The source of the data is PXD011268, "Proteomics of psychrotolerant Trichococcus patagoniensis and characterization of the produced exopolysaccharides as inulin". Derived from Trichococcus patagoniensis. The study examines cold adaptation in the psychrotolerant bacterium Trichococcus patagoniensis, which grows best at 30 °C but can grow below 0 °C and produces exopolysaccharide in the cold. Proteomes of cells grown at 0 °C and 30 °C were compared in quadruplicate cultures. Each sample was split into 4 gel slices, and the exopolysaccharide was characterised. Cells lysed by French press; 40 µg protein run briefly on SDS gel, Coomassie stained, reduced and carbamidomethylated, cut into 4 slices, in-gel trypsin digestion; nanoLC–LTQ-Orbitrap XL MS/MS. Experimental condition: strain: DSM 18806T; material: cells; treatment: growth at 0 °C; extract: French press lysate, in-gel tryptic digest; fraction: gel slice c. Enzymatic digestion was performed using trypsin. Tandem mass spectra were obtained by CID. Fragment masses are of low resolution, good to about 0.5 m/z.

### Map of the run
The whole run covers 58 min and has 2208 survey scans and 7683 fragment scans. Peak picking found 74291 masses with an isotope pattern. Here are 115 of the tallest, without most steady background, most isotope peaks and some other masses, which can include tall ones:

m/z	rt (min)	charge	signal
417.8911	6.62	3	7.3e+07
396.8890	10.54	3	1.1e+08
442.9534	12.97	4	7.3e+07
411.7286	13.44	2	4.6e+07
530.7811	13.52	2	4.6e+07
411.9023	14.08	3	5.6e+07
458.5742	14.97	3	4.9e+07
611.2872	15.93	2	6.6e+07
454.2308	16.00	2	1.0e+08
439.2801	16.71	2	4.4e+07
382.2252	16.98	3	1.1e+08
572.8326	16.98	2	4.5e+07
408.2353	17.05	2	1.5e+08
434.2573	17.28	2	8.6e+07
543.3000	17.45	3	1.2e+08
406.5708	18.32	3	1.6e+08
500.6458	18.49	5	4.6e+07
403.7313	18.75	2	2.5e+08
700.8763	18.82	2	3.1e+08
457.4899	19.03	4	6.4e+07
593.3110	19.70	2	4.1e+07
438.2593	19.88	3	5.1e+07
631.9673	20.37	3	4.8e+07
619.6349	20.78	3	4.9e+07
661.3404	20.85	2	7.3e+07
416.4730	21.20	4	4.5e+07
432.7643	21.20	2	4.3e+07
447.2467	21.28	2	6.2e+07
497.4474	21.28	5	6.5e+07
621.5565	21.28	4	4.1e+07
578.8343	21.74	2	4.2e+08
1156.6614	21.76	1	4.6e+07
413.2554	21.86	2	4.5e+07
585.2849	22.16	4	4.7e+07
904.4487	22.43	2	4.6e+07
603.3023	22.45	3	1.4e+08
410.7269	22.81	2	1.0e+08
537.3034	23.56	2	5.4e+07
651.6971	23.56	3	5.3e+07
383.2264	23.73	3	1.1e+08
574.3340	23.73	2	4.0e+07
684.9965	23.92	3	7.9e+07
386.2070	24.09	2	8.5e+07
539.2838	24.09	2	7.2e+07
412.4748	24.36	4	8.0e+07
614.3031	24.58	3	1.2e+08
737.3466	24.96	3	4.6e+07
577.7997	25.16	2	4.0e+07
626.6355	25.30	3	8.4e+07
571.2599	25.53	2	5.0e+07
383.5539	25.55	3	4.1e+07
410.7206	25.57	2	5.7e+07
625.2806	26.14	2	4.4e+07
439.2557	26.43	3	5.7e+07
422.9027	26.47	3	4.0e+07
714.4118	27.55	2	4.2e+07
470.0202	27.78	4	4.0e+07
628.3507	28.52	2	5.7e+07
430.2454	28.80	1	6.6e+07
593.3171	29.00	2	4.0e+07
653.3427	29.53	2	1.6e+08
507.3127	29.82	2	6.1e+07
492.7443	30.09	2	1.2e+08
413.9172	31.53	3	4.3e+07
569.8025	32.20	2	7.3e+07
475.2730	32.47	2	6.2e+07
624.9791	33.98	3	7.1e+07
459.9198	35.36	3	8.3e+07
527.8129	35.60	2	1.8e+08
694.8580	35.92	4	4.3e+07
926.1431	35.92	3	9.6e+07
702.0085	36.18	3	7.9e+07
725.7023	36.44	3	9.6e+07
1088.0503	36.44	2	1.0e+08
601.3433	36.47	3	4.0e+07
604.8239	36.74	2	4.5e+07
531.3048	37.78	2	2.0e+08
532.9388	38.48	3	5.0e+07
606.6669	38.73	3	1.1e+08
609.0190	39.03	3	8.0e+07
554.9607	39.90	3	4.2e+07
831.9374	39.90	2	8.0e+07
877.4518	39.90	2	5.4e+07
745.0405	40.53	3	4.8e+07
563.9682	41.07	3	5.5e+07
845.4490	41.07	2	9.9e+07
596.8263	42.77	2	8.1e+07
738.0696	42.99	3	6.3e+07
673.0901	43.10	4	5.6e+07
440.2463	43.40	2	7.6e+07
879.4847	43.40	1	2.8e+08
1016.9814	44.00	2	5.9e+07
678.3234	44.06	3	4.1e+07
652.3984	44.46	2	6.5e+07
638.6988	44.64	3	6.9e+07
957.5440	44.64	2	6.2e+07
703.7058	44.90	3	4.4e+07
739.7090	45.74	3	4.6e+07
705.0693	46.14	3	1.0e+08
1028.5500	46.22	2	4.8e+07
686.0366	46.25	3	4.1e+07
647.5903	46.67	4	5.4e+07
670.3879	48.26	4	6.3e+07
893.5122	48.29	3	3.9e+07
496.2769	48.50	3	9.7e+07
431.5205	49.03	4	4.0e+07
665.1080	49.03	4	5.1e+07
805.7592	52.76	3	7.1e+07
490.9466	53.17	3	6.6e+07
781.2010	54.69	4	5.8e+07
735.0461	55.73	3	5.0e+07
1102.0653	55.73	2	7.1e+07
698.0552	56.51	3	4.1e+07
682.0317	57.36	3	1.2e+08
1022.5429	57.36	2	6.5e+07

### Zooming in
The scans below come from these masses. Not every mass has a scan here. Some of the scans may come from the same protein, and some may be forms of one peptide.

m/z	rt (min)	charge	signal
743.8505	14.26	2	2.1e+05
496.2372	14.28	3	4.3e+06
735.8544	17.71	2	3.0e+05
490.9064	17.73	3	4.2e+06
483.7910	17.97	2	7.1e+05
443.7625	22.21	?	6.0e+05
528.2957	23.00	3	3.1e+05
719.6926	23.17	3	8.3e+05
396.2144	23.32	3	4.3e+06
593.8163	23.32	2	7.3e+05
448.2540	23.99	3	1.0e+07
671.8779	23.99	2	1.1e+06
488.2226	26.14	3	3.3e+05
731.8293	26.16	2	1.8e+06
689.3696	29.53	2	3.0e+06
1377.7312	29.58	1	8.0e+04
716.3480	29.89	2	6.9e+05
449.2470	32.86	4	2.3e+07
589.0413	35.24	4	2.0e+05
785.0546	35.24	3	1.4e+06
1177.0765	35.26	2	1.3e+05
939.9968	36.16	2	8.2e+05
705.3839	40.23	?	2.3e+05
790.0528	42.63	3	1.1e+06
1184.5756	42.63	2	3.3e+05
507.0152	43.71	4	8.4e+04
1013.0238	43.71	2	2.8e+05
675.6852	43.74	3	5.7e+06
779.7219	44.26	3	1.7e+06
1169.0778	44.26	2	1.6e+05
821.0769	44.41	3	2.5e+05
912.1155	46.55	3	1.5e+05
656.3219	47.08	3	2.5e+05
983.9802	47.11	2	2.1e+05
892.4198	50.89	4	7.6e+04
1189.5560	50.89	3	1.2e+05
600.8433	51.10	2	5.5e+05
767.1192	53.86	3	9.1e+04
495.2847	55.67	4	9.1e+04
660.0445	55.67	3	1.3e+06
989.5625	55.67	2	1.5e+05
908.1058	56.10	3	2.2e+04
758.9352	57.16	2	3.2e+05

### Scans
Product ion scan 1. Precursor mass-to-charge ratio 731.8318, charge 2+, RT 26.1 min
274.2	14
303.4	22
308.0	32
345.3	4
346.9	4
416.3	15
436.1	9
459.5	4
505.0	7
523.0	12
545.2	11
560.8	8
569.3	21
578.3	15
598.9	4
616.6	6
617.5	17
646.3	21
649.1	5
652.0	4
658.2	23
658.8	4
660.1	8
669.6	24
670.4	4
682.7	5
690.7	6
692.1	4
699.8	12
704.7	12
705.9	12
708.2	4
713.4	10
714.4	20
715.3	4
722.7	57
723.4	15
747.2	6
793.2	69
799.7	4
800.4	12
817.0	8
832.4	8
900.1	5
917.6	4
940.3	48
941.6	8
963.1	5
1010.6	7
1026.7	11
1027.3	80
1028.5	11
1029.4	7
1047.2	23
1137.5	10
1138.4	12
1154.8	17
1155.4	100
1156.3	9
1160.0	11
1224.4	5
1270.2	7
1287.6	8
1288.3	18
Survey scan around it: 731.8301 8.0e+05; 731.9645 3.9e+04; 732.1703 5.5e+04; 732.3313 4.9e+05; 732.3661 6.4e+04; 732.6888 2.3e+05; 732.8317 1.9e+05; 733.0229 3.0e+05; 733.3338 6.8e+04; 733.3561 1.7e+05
Fragment annotation: 308.0 [b2], 416.3 [y3], 436.1 [b3], 505.0 [b4-H2O], 523.0 [b4], 545.2 [y4], 569.3 [y9-H2O++], 578.3 [y9++], 646.3 [y5], 652.0 [b5-H2O], 658.2 [y10++], 722.7 [precursor-H2O++], 793.2 [y6], 817.0 [b6], 900.1 [b7-H2O], 940.3 [y7], 1027.3 [y8], 1028.5 [y8 isotope], 1047.2 [b8], 1137.5 [y9-H2O], 1138.4 [y9-NH3], 1155.4 [y9], 1156.3 [y9 isotope], 1288.3 [b10]
Match: FC(cam)QSFM(ox)TELQR
ID confidence: 99%
Close rivals: none
Protein: Glutamate dehydrogenase (C8U37_101216, A0A2T5IRC4)

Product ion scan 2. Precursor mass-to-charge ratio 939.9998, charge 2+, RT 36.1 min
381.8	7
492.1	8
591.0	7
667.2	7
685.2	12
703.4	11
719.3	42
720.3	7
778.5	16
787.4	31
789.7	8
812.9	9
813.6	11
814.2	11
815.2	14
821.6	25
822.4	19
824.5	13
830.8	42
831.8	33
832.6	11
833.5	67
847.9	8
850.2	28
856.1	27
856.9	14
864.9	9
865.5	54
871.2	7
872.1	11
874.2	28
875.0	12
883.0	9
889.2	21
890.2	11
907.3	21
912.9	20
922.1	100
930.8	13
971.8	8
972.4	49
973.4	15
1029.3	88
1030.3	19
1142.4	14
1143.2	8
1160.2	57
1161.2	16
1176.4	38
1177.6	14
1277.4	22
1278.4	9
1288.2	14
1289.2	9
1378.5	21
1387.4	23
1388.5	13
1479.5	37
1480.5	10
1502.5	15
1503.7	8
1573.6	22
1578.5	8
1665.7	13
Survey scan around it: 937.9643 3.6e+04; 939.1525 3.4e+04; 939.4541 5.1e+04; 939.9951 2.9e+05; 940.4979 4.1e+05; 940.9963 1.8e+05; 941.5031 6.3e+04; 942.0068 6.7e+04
Fragment annotation: 492.1 [y5], 591.0 [y6], 685.2 [b7-H2O], 719.3 [y7], 720.3 [y7 isotope], 787.4 [b16++], 789.7 [y16++], 830.8 [b17++], 833.5 [y17++], 850.2 [b8], 883.0 [y18++], 889.2 [b9-H2O], 907.3 [b9], 930.8 [precursor-H2O++], 972.4 [y10], 973.4 [y10 isotope], 1029.3 [y11], 1030.3 [y11 isotope], 1142.4 [b12-H2O], 1143.2 [b12-H2O isotope], 1176.4 [y12], 1177.6 [y12 isotope], 1277.4 [y13], 1278.4 [y13 isotope], 1378.5 [y14], 1479.5 [y15], 1480.5 [y15 isotope], 1502.5 [b15], 1503.7 [b15 isotope], 1573.6 [b16], 1665.7 [y17]
Match: NVSVTTTFGPGVKVDASSL
ID confidence: 99%
Close rivals: none
Protein: Large ribosomal subunit protein uL1 (rplA, A0A2T5IJB3)

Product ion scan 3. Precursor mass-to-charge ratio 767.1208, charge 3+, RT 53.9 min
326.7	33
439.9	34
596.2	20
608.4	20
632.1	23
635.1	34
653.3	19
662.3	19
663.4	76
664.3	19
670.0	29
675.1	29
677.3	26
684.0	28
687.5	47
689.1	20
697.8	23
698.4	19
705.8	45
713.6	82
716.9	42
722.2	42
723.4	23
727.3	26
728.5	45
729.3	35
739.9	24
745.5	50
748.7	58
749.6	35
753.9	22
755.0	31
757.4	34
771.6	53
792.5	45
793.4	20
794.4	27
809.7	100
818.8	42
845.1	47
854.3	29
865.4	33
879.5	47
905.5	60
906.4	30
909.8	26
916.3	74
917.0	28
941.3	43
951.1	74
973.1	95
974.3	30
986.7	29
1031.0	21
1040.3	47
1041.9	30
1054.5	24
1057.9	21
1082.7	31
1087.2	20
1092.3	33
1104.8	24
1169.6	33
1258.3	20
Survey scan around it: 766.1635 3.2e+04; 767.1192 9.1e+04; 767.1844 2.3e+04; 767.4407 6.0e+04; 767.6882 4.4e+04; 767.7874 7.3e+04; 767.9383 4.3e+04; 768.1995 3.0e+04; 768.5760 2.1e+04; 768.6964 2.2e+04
Fragment annotation: 663.4 [y6], 664.3 [y6 isotope], 697.8 [b13++], 745.5 [y13++], 792.5 [y7], 793.4 [y7 isotope], 809.7 [y14++], 905.5 [y8], 906.4 [y8 isotope], 917.0 [y16++], 941.3 [b17++], 973.1 [y17++], 1041.9 [b19++]
Match: LAGLITIKDIEKVIEFPNSAK
ID confidence: 99%
Close rivals: none
Protein: Inosine-5'-monophosphate dehydrogenase (guaB, A0A2T5IIF9)

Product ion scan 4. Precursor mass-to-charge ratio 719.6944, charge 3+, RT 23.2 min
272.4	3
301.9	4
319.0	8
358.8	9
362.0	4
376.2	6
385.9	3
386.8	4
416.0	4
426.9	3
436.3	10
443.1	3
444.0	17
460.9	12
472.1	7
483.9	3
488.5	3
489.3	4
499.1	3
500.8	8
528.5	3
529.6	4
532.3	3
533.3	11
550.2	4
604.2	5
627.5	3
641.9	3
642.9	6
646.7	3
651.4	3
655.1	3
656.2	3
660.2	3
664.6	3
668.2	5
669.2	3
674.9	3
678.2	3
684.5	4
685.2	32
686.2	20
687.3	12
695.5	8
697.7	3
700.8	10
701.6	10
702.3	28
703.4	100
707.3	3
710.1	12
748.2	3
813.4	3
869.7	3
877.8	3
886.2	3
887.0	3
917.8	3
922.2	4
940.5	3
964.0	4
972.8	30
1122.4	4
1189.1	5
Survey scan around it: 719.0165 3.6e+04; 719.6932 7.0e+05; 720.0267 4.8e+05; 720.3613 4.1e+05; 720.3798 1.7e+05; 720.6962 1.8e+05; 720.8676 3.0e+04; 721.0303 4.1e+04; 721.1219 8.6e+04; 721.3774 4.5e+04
Fragment annotation: none
Match: unidentified

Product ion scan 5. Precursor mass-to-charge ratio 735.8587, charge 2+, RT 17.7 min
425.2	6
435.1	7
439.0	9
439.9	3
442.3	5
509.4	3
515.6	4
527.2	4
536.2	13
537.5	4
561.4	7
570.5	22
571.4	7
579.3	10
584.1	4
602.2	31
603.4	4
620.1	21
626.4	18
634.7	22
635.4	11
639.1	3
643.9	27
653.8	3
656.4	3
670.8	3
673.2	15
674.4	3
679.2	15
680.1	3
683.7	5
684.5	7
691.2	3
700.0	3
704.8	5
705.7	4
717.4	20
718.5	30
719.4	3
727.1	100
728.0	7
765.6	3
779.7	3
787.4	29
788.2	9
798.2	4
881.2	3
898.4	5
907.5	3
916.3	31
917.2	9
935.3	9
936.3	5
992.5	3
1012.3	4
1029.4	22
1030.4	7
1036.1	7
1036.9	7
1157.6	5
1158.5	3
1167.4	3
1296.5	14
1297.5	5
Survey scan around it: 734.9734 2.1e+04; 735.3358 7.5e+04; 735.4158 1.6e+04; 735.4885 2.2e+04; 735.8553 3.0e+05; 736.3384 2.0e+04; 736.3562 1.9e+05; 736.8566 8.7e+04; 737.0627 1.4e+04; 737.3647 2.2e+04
Fragment annotation: 425.2 [b4-NH3], 435.1 [y3], 442.3 [b4], 527.2 [a5], 536.2 [y4], 579.3 [y9++], 634.7 [y10-H2O++], 643.9 [y10++], 673.2 [y5], 674.4 [y5 isotope], 679.2 [y11++], 727.1 [precursor-H2O++], 787.4 [y6], 788.2 [y6 isotope], 798.2 [b7], 898.4 [y7-H2O], 916.3 [y7], 917.2 [y7 isotope], 935.3 [b8], 936.3 [b8 isotope], 1012.3 [y8-NH3], 1029.4 [y8], 1030.4 [y8 isotope], 1167.4 [b10], 1296.5 [b11], 1297.5 [b11 isotope]
Match: LAEQLENHTMER
ID confidence: 99%
Close rivals: none
Protein: Pseudouridine synthase (C8U37_10890, A0A2T5IL43)

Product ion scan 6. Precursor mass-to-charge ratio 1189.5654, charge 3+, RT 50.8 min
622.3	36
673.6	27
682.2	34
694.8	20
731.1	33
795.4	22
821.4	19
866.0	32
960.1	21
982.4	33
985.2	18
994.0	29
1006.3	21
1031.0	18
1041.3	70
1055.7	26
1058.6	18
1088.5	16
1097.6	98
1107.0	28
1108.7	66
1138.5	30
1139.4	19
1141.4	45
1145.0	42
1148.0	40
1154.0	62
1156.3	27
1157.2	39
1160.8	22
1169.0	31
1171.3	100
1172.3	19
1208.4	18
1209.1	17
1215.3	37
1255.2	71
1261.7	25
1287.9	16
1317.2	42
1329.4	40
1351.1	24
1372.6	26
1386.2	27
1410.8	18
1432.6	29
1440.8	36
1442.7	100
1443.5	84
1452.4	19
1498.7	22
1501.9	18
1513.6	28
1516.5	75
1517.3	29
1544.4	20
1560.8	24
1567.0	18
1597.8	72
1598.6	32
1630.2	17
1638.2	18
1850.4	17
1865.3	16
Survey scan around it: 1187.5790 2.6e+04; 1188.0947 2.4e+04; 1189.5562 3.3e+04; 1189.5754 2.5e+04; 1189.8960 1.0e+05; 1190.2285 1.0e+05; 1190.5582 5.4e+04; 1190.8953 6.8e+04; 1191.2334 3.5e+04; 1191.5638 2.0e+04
Fragment annotation: 682.2 [y6], 795.4 [y7], 866.0 [b8], 994.0 [b10], 1006.3 [y9-NH3], 1041.3 [b20++], 1097.6 [b21++], 1138.5 [y10], 1139.4 [y10 isotope], 1156.3 [y21++], 1209.1 [y11], 1215.3 [b23++], 1255.2 [b12], 1329.4 [b25++], 1351.1 [y25++], 1372.6 [y12], 1442.7 [b27++], 1516.5 [b28++], 1597.8 [b29++]
Match: AGVYC(cam)VSEGANM(ox)PSTLEAVEIYADNNIFYGPAK
ID confidence: 90%
Close rivals: none
Protein: Glutamate dehydrogenase (C8U37_101216, A0A2T5IRC4)

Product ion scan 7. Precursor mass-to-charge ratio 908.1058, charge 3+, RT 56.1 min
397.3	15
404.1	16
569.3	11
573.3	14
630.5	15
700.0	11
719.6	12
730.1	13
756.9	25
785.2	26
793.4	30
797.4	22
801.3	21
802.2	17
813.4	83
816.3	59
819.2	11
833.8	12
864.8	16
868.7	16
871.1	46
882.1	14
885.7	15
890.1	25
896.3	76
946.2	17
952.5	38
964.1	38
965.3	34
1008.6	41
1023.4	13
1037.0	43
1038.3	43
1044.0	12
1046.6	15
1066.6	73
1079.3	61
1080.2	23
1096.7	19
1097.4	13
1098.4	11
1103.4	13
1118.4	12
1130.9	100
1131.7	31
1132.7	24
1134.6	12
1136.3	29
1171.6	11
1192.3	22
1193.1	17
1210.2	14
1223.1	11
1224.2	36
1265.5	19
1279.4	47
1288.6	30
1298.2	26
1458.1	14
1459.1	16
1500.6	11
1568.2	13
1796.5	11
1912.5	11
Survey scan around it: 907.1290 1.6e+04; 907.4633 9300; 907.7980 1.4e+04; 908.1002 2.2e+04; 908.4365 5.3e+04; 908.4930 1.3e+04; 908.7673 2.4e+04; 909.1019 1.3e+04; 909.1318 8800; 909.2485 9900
Fragment annotation: 397.3 [y6++], 404.1 [y3], 573.3 [b5-H2O], 630.5 [y5], 756.9 [y12++], 793.4 [y6], 797.4 [y19+++], 801.3 [b7-H2O], 813.4 [y13++], 816.3 [y20+++], 871.1 [y14++], 952.5 [y15++], 1066.6 [y17++], 1097.4 [b9], 1098.4 [b9 isotope], 1103.4 [b18++], 1130.9 [y18++], 1265.5 [y10], 1288.6 [b21++]
Match: EFGKEDLYDLSC(cam)EVEDYLLKEK
ID confidence: 99%
Close rivals: none
Protein: Citrate synthase (C8U37_101224, A0A2T5IRC6)

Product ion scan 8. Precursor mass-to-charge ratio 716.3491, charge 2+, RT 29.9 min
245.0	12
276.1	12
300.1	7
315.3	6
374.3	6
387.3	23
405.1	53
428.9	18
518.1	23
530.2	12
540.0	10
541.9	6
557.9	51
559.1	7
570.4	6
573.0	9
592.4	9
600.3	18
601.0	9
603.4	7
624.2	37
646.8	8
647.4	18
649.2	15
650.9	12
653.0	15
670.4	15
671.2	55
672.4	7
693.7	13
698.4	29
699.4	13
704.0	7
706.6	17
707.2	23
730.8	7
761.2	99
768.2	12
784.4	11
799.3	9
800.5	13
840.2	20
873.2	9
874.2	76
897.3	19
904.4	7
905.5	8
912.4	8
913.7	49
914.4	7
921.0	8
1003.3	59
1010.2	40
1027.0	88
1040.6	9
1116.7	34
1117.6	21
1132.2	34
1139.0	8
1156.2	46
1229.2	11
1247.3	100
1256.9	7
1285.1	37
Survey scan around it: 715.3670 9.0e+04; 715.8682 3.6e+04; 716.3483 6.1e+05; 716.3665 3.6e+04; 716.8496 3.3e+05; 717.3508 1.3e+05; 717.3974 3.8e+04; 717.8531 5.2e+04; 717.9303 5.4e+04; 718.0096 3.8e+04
Fragment annotation: 276.1 [y2], 300.1 [b3], 405.1 [y3], 428.9 [b4], 518.1 [y4], 540.0 [b5-H2O], 557.9 [b5], 624.2 [y10++], 653.0 [b6-H2O], 671.2 [b6], 707.2 [precursor-H2O++], 761.2 [y6], 768.2 [b7-NH3], 874.2 [y7], 1003.3 [y8], 1027.0 [b9], 1132.2 [y9], 1156.2 [b10], 1247.3 [y10], 1285.1 [b11]
Match: ALDEELNEIEEK
ID confidence: 99%
Close rivals: none
Protein: Serine--tRNA ligase (serS, A0A2T5IIC9)

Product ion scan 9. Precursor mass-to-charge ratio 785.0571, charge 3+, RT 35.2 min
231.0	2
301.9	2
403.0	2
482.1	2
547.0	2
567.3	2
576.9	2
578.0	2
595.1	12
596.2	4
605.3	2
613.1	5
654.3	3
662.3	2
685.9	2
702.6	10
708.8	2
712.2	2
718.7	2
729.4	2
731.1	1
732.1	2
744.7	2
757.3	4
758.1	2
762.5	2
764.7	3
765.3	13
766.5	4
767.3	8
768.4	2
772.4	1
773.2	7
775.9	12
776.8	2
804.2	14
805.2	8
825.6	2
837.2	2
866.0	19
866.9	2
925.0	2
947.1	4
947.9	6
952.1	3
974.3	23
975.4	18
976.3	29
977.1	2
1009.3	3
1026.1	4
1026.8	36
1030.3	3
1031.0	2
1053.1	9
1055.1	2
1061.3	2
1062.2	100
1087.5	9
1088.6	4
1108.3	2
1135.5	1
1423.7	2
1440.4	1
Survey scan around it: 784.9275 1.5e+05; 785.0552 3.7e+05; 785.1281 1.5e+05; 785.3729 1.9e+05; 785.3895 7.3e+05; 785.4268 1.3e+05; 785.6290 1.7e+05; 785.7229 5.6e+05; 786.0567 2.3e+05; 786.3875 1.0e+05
Fragment annotation: 595.1 [a6], 605.3 [b6-H2O], 662.3 [b7-H2O], 702.6 [y19-H2O+++], 765.3 [a8], 866.0 [y15++], 947.9 [y16++], 974.3 [b17-H2O++], 976.3 [y17++], 1026.8 [y18++], 1053.1 [y19-H2O++], 1062.2 [y19++]
Match: TEATGYGLVYYTQEM(ox)LKANGK
ID confidence: 90%
Close rivals: none
Protein: Glutamate dehydrogenase (C8U37_101216, A0A2T5IRC4)

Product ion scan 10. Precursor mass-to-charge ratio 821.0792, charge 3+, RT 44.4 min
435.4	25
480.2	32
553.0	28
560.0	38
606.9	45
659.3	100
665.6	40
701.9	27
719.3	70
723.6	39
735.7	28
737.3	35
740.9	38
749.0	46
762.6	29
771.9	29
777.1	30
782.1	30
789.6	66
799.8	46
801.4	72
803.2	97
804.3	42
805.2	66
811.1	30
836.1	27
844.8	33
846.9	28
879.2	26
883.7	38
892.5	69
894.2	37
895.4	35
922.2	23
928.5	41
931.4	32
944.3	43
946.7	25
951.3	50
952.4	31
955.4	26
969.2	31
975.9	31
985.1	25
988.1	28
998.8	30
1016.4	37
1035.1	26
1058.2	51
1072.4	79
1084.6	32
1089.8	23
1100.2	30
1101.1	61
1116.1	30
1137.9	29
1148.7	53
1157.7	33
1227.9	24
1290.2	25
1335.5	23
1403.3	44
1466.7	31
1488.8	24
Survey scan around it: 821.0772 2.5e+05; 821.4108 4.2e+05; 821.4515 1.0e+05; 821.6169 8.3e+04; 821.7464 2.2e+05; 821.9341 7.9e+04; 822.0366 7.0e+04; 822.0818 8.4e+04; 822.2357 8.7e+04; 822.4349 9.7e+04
Fragment annotation: none
Match: no reliable match

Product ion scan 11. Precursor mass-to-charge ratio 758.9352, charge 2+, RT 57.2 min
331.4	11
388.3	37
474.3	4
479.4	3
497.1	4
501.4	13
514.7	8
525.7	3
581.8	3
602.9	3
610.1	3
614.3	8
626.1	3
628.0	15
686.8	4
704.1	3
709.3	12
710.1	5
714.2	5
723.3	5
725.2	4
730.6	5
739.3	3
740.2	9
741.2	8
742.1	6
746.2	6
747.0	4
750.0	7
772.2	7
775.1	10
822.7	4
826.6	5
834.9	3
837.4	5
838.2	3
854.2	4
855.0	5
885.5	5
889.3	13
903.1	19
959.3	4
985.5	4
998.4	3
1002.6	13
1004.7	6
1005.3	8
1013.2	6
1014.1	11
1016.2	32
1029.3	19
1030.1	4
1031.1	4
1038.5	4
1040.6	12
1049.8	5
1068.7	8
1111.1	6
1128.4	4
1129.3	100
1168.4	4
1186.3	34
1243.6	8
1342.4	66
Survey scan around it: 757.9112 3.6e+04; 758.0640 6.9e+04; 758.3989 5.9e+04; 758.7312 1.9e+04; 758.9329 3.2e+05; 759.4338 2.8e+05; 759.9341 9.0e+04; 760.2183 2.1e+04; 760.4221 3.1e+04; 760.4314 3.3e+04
Fragment annotation: 388.3 [y4], 497.1 [b6-H2O], 501.4 [y5 or y9++], 610.1 [b7-H2O], 614.3 [y6], 628.0 [b7], 725.2 [y7-NH3], 775.1 [b8], 889.3 [y8], 903.1 [b9], 998.4 [b10-H2O], 1002.6 [y9], 1016.2 [b10], 1129.3 [b11], 1168.4 [b12-H2O], 1186.3 [b12], 1243.6 [b13], 1342.4 [b14]
Match: GAASDIIFQLLGGVR
ID confidence: 99%
Close rivals: none
Protein: Inosine-5'-monophosphate dehydrogenase (guaB, A0A2T5IIF9)

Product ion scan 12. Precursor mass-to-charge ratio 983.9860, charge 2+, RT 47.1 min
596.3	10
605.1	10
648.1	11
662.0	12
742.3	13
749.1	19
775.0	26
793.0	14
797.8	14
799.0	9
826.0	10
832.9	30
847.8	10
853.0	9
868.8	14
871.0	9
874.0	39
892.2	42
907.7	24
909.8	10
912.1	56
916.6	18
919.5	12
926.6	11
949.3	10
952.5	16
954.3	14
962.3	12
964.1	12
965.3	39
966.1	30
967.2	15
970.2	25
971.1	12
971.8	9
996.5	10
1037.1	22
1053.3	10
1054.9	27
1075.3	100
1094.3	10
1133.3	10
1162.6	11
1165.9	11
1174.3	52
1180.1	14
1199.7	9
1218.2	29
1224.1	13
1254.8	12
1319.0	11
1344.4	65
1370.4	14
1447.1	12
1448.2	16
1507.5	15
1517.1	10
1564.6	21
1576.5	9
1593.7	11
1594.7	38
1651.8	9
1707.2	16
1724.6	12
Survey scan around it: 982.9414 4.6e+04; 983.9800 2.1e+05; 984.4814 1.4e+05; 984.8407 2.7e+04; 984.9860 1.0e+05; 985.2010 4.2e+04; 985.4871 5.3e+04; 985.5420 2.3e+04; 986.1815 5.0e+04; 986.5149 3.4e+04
Fragment annotation: 605.1 [b6-H2O], 648.1 [y5], 662.0 [b7-H2O], 749.1 [y6], 775.0 [b8-H2O], 832.9 [y14++], 868.8 [y15++], 892.2 [b9], 912.1 [y7], 1075.3 [y8], 1174.3 [y9], 1218.2 [b11], 1344.4 [y11], 1507.5 [y12], 1564.6 [y13], 1576.5 [b14]
Match: TEATGYGLVYYTQEMLK
ID confidence: 99%
Close rivals: none
Protein: Glutamate dehydrogenase (C8U37_101216, A0A2T5IRC4)

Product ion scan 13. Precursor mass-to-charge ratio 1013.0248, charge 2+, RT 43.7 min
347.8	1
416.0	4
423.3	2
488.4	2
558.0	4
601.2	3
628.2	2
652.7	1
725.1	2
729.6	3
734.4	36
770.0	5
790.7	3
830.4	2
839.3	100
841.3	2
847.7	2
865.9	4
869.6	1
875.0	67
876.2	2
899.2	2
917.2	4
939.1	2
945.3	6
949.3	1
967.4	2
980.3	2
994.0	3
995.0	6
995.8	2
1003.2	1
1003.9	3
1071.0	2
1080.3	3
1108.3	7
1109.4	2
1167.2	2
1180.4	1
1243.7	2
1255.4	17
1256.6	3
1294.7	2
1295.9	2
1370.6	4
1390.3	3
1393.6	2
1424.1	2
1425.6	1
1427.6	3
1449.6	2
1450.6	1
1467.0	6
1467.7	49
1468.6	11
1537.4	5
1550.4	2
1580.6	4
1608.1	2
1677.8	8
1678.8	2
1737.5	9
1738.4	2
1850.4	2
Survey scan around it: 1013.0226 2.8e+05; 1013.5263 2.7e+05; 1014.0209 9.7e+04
Fragment annotation: 558.0 [b5], 601.2 [y5], 628.2 [y10++], 734.4 [y12++], 770.0 [b7], 790.7 [y13++], 830.4 [y14-H2O++], 839.3 [y14++], 865.9 [y15-H2O++], 875.0 [y15++], 917.2 [b8], 945.3 [y8], 1003.9 [precursor-H2O++], 1080.3 [b9], 1108.3 [y9], 1109.4 [y9 isotope], 1167.2 [b10], 1255.4 [y10], 1256.6 [y10 isotope], 1370.6 [y11], 1467.7 [y12], 1468.6 [y12 isotope], 1537.4 [b13], 1677.8 [y14], 1678.8 [y14 isotope], 1737.5 [b15], 1738.4 [b15 isotope]
Match: FEAPLPDFYSEKLAELR
ID confidence: 99%
Close rivals: none
Protein: Pseudouridine synthase (C8U37_10890, A0A2T5IL43)

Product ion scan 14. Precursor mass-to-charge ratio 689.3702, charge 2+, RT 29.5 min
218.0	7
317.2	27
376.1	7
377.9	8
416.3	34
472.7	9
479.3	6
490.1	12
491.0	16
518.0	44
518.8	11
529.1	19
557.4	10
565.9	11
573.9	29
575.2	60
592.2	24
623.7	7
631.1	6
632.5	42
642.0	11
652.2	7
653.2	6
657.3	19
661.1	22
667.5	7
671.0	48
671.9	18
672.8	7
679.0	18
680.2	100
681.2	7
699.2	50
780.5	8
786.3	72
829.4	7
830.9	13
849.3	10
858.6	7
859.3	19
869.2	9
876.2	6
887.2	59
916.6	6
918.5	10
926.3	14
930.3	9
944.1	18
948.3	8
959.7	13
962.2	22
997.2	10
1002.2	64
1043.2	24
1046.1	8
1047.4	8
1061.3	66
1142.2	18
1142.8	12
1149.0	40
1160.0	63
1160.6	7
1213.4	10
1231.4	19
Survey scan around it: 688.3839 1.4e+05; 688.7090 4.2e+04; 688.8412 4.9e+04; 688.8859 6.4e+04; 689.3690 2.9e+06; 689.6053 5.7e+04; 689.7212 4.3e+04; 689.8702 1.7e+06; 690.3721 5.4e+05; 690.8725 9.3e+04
Fragment annotation: 218.0 [y2], 376.1 [b3], 491.0 [b4], 529.1 [y5], 573.9 [b5-H2O], 575.2 [y11++], 623.7 [y12-H2O++], 632.5 [y12++], 661.1 [b6-H2O], 679.0 [b6], 680.2 [precursor-H2O++], 699.2 [y7], 786.3 [y8], 849.3 [b8], 887.2 [y9], 962.2 [b9], 1002.2 [y10], 1043.2 [b10-H2O], 1061.3 [b10], 1213.4 [b12-H2O], 1231.4 [b12]
Match: IDM(ox)DTSGLLVVAK
ID confidence: 99%
Close rivals: none
Protein: Pseudouridine synthase (C8U37_10890, A0A2T5IL43)

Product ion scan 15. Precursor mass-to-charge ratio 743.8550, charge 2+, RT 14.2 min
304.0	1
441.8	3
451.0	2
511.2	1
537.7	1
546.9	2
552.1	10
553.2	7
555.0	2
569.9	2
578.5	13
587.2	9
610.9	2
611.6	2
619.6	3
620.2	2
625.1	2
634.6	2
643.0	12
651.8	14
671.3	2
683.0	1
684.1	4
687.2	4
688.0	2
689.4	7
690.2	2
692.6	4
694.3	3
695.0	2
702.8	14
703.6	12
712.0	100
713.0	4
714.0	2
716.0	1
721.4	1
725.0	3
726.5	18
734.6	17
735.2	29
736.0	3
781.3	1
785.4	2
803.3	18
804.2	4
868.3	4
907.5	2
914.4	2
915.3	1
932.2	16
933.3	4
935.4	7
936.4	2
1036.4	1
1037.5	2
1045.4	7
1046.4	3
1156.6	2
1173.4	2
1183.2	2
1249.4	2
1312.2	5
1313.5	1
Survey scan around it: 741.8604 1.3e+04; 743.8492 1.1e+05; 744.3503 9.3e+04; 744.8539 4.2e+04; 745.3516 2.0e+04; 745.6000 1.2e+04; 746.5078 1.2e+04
Relative to scan 5, the neutral mass is about 15.99 Da heavier. Recurring here: that scan's b8. Moved by the same mass: that scan's y3 to 451.0, y4 to 552.1, y5 to 689.4, y6 to 803.3, y7 to 932.2.
Fragment annotation: 451.0 [y3], 552.1 [y4], 587.2 [y9++], 651.8 [y10++], 671.3 [y5-H2O], 684.1 [b6], 687.2 [y11++], 689.4 [y5], 690.2 [y5 isotope], 734.6 [precursor-H2O++], 803.3 [y6], 804.2 [y6 isotope], 914.4 [y7-H2O], 932.2 [y7], 933.3 [y7 isotope], 935.4 [b8], 936.4 [b8 isotope], 1036.4 [b9], 1045.4 [y8], 1046.4 [y8 isotope], 1156.6 [y9-NH3], 1173.4 [y9]
Match: LAEQLENHTM(ox)ER
ID confidence: 99%
Close rivals: none
Protein: Pseudouridine synthase (C8U37_10890, A0A2T5IL43)

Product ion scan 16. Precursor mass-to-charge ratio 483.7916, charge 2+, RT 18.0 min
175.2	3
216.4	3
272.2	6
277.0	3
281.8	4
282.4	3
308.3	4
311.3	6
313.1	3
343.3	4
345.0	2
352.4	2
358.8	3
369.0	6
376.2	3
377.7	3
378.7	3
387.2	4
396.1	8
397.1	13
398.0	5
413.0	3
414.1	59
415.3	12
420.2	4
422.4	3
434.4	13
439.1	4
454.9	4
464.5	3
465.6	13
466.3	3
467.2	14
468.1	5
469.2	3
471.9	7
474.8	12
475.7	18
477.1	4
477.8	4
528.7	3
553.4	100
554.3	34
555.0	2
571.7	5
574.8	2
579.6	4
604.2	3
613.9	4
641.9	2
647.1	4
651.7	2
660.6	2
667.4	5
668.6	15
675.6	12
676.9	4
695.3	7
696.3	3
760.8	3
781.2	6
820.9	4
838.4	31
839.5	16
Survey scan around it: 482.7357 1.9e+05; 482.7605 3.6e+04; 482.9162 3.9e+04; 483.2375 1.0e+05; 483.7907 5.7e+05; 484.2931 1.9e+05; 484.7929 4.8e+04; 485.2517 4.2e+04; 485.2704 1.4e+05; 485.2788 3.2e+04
Fragment annotation: 396.1 [b4-H2O], 397.1 [b4-NH3], 398.0 [b4-NH3 isotope], 414.1 [b4], 474.8 [precursor-H2O++], 475.7 [precursor-NH3++], 553.4 [y5], 554.3 [y5 isotope], 695.3 [b7], 696.3 [b7 isotope], 838.4 [y8], 839.5 [y8 isotope]
Match: KGLDPIAPR
ID confidence: 99%
Close rivals: none
Protein: Citrate synthase (C8U37_101224, A0A2T5IRC6)

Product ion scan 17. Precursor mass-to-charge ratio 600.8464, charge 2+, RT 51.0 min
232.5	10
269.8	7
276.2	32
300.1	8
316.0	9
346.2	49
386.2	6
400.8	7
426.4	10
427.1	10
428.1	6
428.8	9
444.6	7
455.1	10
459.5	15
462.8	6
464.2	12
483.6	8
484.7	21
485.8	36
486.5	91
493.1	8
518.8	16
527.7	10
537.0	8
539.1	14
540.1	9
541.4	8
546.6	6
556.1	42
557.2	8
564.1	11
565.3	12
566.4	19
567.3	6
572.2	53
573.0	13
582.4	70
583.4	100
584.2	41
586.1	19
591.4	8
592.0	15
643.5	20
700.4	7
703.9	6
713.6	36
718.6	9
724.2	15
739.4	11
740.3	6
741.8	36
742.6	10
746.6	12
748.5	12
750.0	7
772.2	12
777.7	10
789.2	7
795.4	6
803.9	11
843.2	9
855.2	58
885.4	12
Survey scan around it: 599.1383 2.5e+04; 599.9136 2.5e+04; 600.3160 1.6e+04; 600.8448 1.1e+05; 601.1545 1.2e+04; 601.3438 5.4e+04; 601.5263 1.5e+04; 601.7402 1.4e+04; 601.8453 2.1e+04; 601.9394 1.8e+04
Fragment annotation: 316.0 [b3], 346.2 [y3], 572.2 [y5], 573.0 [y5 isotope], 592.0 [precursor-H2O++], 643.5 [y6], 724.2 [b7-H2O], 772.2 [y7], 885.4 [y8]
Match: MAILEAILNGR
ID confidence: 99%
Close rivals: none
Protein: Aspartate carbamoyltransferase (pyrB, A0A2T5IL26)

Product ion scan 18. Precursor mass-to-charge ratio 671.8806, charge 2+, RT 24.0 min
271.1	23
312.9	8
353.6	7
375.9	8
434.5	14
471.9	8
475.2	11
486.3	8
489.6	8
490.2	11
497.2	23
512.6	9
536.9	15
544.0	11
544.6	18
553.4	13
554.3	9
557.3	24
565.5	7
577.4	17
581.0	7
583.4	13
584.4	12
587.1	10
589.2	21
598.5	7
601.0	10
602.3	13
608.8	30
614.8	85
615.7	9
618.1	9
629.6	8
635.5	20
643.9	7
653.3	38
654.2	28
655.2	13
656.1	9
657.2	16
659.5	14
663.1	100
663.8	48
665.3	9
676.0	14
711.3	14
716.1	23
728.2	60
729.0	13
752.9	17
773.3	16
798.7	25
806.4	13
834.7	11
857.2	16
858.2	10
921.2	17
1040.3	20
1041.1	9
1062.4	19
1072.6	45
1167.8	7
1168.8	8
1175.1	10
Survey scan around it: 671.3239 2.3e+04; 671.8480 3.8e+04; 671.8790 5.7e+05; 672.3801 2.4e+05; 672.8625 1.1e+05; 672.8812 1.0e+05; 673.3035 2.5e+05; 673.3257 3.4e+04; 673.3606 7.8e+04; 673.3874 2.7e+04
Fragment annotation: 271.1 [b3], 536.9 [y9++], 544.0 [y4], 614.8 [y11++], 663.1 [precursor-H2O++], 663.8 [precursor-NH3++], 711.3 [y6-NH3 or b7-NH3], 728.2 [y6 or b7], 857.2 [y7], 858.2 [y7 isotope], 1040.3 [b10], 1072.6 [y9]
Match: NGVSQEIAQLKR
ID confidence: 99%
Close rivals: none
Protein: Serine--tRNA ligase (serS, A0A2T5IIC9)

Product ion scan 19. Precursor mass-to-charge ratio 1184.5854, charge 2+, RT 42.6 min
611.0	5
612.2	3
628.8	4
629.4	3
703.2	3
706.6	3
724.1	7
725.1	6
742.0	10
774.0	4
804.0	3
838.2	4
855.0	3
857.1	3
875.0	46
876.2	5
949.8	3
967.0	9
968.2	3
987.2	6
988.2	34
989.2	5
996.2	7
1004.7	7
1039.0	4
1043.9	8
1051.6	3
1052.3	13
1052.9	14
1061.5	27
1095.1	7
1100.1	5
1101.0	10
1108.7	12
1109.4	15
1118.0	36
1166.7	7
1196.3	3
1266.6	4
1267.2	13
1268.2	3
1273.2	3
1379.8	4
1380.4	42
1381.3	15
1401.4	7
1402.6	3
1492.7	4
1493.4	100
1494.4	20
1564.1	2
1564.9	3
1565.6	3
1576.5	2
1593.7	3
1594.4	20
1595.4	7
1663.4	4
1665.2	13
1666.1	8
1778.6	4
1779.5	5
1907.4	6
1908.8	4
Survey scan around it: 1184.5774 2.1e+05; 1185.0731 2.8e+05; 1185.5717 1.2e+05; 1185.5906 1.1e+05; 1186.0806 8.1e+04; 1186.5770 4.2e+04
Fragment annotation: 703.2 [y6], 774.0 [y7], 804.0 [b7], 857.1 [y8-H2O], 875.0 [y8], 876.2 [y8 isotope], 967.0 [b8], 968.2 [b8 isotope], 988.2 [y9], 989.2 [y9 isotope], 1052.3 [b19-H2O++], 1061.5 [b19++], 1095.1 [b9], 1118.0 [b20++], 1196.3 [b10], 1267.2 [b11], 1268.2 [b11 isotope], 1380.4 [b12], 1381.3 [b12 isotope], 1401.4 [y13], 1402.6 [y13 isotope], 1493.4 [b13], 1494.4 [b13 isotope], 1576.5 [b14-H2O], 1594.4 [b14], 1595.4 [b14 isotope], 1778.6 [y16], 1779.5 [b16], 1907.4 [b17]
Match: GC(cam)NEEDVYKTAIITANQTLLD
ID confidence: 99%
Close rivals: none
Protein: Phosphate acetyltransferase (C8U37_12332, A0A2T5IBR3)

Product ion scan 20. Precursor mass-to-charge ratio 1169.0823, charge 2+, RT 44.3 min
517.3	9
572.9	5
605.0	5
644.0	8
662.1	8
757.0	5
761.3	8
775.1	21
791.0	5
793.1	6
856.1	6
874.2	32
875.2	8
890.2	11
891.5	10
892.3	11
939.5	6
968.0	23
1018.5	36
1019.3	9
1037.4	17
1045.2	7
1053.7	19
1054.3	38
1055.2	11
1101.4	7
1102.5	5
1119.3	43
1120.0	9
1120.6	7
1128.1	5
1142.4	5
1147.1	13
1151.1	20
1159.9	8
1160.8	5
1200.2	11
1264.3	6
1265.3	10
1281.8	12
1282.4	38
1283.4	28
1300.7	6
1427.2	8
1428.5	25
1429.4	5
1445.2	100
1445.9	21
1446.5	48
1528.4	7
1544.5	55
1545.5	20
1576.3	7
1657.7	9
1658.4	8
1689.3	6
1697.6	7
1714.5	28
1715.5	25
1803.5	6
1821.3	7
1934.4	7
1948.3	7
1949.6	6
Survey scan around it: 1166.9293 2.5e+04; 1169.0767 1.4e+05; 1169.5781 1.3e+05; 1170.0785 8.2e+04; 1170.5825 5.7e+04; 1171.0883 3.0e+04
Relative to scan 9, the neutral mass is about 16.00 Da lighter. Shifted by that mass, divided by the ion's charge: that scan's y16++ to 939.5, y17++ to 968.0, y19++ to 1054.3.
Fragment annotation: 517.3 [y5], 605.0 [b6-H2O], 662.1 [b7-H2O], 761.3 [y7], 775.1 [b8-H2O], 793.1 [b8], 874.2 [b9-H2O], 875.2 [b9-H2O isotope], 890.2 [y8], 892.3 [b9], 939.5 [y16++], 968.0 [y17++], 1018.5 [y9 or y18++], 1037.4 [b10-H2O], 1054.3 [y19++], 1101.4 [y10-H2O], 1102.5 [y10-H2O isotope], 1119.3 [y10], 1159.9 [precursor-H2O++], 1200.2 [b11-H2O], 1264.3 [y11-H2O], 1265.3 [y11-NH3], 1282.4 [y11], 1283.4 [y11 isotope], 1428.5 [y12-NH3], 1445.2 [y12], 1544.5 [y13], 1545.5 [y13 isotope], 1576.3 [b14], 1657.7 [y14], 1697.6 [y15-NH3], 1714.5 [y15], 1715.5 [y15 isotope], 1803.5 [b16-NH3]
Match: TEATGYGLVYYTQEMLKANGK
ID confidence: 99%
Close rivals: none
Protein: Glutamate dehydrogenase (C8U37_101216, A0A2T5IRC4)

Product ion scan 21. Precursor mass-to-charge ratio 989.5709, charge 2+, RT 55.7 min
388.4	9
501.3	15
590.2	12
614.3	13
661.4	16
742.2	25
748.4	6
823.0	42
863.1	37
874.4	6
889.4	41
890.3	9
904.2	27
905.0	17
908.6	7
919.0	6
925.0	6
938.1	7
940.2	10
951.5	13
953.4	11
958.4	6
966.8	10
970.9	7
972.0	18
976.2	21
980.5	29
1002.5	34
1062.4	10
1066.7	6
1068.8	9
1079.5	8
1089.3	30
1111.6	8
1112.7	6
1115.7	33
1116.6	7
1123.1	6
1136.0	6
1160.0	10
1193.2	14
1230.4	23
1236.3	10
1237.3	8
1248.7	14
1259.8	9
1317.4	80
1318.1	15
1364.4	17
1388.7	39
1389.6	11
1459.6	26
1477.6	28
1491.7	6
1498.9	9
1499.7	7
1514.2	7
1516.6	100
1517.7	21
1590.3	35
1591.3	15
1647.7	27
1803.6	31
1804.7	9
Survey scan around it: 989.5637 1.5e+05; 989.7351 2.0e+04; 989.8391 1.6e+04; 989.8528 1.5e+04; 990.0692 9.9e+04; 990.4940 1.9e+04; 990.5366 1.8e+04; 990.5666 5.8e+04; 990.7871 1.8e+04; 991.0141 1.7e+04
Compared with scan 11, the neutral mass is about 461.27 Da heavier. The peaks in common include scan 11's y6, y8 and y9. Shifted by that mass: that scan's b7 to 1089.3 (b11 here), b8 to 1236.3 (b12 here), b9 to 1364.4 (b13 here), b10 to 1477.6 (b14 here), b12 to 1647.7 (b16 here).
Fragment annotation: 590.2 [b6], 614.3 [y6], 661.4 [b7], 742.2 [y7], 823.0 [y16++], 863.1 [b9], 889.4 [y8], 890.3 [y8 isotope], 904.2 [y17++], 940.2 [y18++], 958.4 [b10-H2O], 976.2 [b10], 980.5 [precursor-H2O++], 1002.5 [y9], 1089.3 [b11], 1115.7 [y10], 1116.6 [y10 isotope], 1230.4 [y11], 1236.3 [b12], 1237.3 [b12 isotope], 1317.4 [y12], 1364.4 [b13], 1388.7 [y13], 1389.6 [y13 isotope], 1459.6 [y14], 1477.6 [b14], 1516.6 [y15], 1517.7 [y15 isotope], 1647.7 [b16], 1803.6 [b18], 1804.7 [b18 isotope]
Match: VAYKGAASDIIFQLLGGVR
ID confidence: 99%
Close rivals: none
Protein: Inosine-5'-monophosphate dehydrogenase (guaB, A0A2T5IIF9)

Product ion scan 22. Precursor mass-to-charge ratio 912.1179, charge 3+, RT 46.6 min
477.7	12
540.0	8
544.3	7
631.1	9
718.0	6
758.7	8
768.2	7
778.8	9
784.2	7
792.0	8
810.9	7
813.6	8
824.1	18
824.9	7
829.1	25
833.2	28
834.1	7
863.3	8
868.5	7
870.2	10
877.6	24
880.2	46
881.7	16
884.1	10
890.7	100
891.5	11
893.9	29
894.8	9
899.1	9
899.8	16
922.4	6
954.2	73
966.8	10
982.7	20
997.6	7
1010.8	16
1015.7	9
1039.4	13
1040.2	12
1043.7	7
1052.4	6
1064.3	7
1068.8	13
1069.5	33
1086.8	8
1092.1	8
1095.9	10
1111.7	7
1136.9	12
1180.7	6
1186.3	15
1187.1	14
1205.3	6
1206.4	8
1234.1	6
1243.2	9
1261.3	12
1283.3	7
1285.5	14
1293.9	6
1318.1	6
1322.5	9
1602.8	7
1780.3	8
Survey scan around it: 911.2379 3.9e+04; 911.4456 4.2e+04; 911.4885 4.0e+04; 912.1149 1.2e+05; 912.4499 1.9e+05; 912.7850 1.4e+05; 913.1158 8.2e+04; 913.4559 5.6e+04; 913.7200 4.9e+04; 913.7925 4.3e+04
Fragment annotation: 477.7 [y10++], 544.3 [y6], 890.7 [b15++], 954.2 [y10], 997.6 [b8], 1039.4 [b18++], 1069.5 [y11], 1095.9 [b19++], 1322.5 [b11]
Match: YDEFGTHFPEVETLDPEAIGAAVVK
ID confidence: 90%
Close rivals: none
Protein: L-lactate dehydrogenase (C8U37_104131, A0A2T5INU9)

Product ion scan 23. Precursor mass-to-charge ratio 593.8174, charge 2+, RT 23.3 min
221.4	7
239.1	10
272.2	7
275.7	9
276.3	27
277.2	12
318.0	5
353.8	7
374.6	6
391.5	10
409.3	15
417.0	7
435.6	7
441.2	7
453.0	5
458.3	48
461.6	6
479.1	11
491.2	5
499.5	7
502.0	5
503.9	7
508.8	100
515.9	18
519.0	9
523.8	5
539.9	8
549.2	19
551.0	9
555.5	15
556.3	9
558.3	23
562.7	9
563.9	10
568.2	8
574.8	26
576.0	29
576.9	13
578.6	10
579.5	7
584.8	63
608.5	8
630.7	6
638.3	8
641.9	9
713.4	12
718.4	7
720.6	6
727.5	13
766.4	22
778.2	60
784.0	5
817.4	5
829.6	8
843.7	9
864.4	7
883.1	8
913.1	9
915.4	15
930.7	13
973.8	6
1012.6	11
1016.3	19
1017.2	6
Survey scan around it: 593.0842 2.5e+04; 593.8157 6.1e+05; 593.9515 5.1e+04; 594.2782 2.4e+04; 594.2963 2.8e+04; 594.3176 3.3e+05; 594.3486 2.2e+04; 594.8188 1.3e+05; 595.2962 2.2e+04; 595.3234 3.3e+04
Fragment annotation: 272.2 [b3], 409.3 [b4], 417.0 [y3], 458.3 [y7++], 508.8 [y8++], 558.3 [y9++], 584.8 [precursor-H2O++], 778.2 [y6], 915.4 [y7], 1012.6 [b9], 1016.3 [y8], 1017.2 [y8 isotope]
Match: AVTHFDVIER
ID confidence: 99%
Close rivals: none
Protein: Pseudouridine synthase (C8U37_10890, A0A2T5IL43)

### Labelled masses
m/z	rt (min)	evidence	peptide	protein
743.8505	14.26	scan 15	LAEQLENHTM(ox)ER	Pseudouridine synthase (A0A2T5IL43)
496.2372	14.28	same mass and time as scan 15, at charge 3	LAEQLENHTM(ox)ER	Pseudouridine synthase (A0A2T5IL43)
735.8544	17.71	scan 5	LAEQLENHTMER	Pseudouridine synthase (A0A2T5IL43)
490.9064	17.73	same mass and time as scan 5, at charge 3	LAEQLENHTMER	Pseudouridine synthase (A0A2T5IL43)
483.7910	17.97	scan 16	KGLDPIAPR	Citrate synthase (A0A2T5IRC6)
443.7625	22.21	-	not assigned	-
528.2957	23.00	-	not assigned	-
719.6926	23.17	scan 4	not assigned	-
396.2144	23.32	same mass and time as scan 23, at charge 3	AVTHFDVIER	Pseudouridine synthase (A0A2T5IL43)
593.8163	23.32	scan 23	AVTHFDVIER	Pseudouridine synthase (A0A2T5IL43)
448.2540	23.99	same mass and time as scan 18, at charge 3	NGVSQEIAQLKR	serS
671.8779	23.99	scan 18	NGVSQEIAQLKR	serS
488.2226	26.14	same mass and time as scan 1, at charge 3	FC(cam)QSFM(ox)TELQR	Glutamate dehydrogenase (A0A2T5IRC4)
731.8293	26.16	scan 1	FC(cam)QSFM(ox)TELQR	Glutamate dehydrogenase (A0A2T5IRC4)
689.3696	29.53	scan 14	IDM(ox)DTSGLLVVAK	Pseudouridine synthase (A0A2T5IL43)
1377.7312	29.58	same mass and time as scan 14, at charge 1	IDM(ox)DTSGLLVVAK	Pseudouridine synthase (A0A2T5IL43)
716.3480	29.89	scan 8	ALDEELNEIEEK	serS
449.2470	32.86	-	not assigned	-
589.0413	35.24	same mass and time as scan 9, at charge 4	TEATGYGLVYYTQEM(ox)LKANGK	Glutamate dehydrogenase (A0A2T5IRC4)
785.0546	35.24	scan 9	TEATGYGLVYYTQEM(ox)LKANGK	Glutamate dehydrogenase (A0A2T5IRC4)
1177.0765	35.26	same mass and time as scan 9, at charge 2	TEATGYGLVYYTQEM(ox)LKANGK	Glutamate dehydrogenase (A0A2T5IRC4)
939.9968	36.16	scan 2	NVSVTTTFGPGVKVDASSL	rplA
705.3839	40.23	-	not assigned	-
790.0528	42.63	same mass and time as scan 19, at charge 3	GC(cam)NEEDVYKTAIITANQTLLD	Phosphate acetyltransferase (A0A2T5IBR3)
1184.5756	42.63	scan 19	GC(cam)NEEDVYKTAIITANQTLLD	Phosphate acetyltransferase (A0A2T5IBR3)
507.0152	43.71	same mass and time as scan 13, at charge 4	FEAPLPDFYSEKLAELR	Pseudouridine synthase (A0A2T5IL43)
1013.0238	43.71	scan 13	FEAPLPDFYSEKLAELR	Pseudouridine synthase (A0A2T5IL43)
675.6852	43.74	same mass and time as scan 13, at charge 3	FEAPLPDFYSEKLAELR	Pseudouridine synthase (A0A2T5IL43)
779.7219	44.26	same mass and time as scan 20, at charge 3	TEATGYGLVYYTQEMLKANGK	Glutamate dehydrogenase (A0A2T5IRC4)
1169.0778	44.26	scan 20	TEATGYGLVYYTQEMLKANGK	Glutamate dehydrogenase (A0A2T5IRC4)
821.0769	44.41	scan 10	not assigned	-
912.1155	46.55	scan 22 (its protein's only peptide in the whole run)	YDEFGTHFPEVETLDPEAIGAAVVK	L-lactate dehydrogenase (A0A2T5INU9) (rests on one peptide)
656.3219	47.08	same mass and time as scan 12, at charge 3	TEATGYGLVYYTQEMLK	Glutamate dehydrogenase (A0A2T5IRC4)
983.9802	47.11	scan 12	TEATGYGLVYYTQEMLK	Glutamate dehydrogenase (A0A2T5IRC4)
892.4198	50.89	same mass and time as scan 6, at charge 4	AGVYC(cam)VSEGANM(ox)PSTLEAVEIYADNNIFYGPAK	Glutamate dehydrogenase (A0A2T5IRC4)
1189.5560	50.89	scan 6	AGVYC(cam)VSEGANM(ox)PSTLEAVEIYADNNIFYGPAK	Glutamate dehydrogenase (A0A2T5IRC4)
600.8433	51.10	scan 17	MAILEAILNGR	pyrB
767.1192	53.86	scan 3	LAGLITIKDIEKVIEFPNSAK	guaB
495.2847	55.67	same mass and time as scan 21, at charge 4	VAYKGAASDIIFQLLGGVR	guaB
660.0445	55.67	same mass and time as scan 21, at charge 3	VAYKGAASDIIFQLLGGVR	guaB
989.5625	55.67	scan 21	VAYKGAASDIIFQLLGGVR	guaB
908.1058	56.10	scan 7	EFGKEDLYDLSC(cam)EVEDYLLKEK	Citrate synthase (A0A2T5IRC6)
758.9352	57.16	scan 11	GAASDIIFQLLGGVR	guaB

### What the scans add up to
- Scans 1, 6, 9, 12 and 20: 4 peptides of Glutamate dehydrogenase (C8U37_101216, A0A2T5IRC4). These scans cover residues 147-157, 209-229 and 338-370 of its 448 residues.
- Scans 3, 11 and 21: 3 peptides of Inosine-5'-monophosphate dehydrogenase (guaB, A0A2T5IIF9). These scans cover residues 197-217 and 427-445 of its 494 residues.
- Scans 5, 13, 14, 15 and 23: 4 peptides of Pseudouridine synthase (C8U37_10890, A0A2T5IL43). These scans cover residues 136-148, 156-167, 207-216 and 283-299 of its 301 residues.
- Scans 7 and 16: 2 peptides of Citrate synthase (C8U37_101224, A0A2T5IRC6). These scans cover residues 140-148 and 283-304 of its 382 residues.
- Scans 8 and 18: 2 peptides of Serine--tRNA ligase (serS, A0A2T5IIC9). These scans cover residues 53-64 and 85-96 of its 433 residues.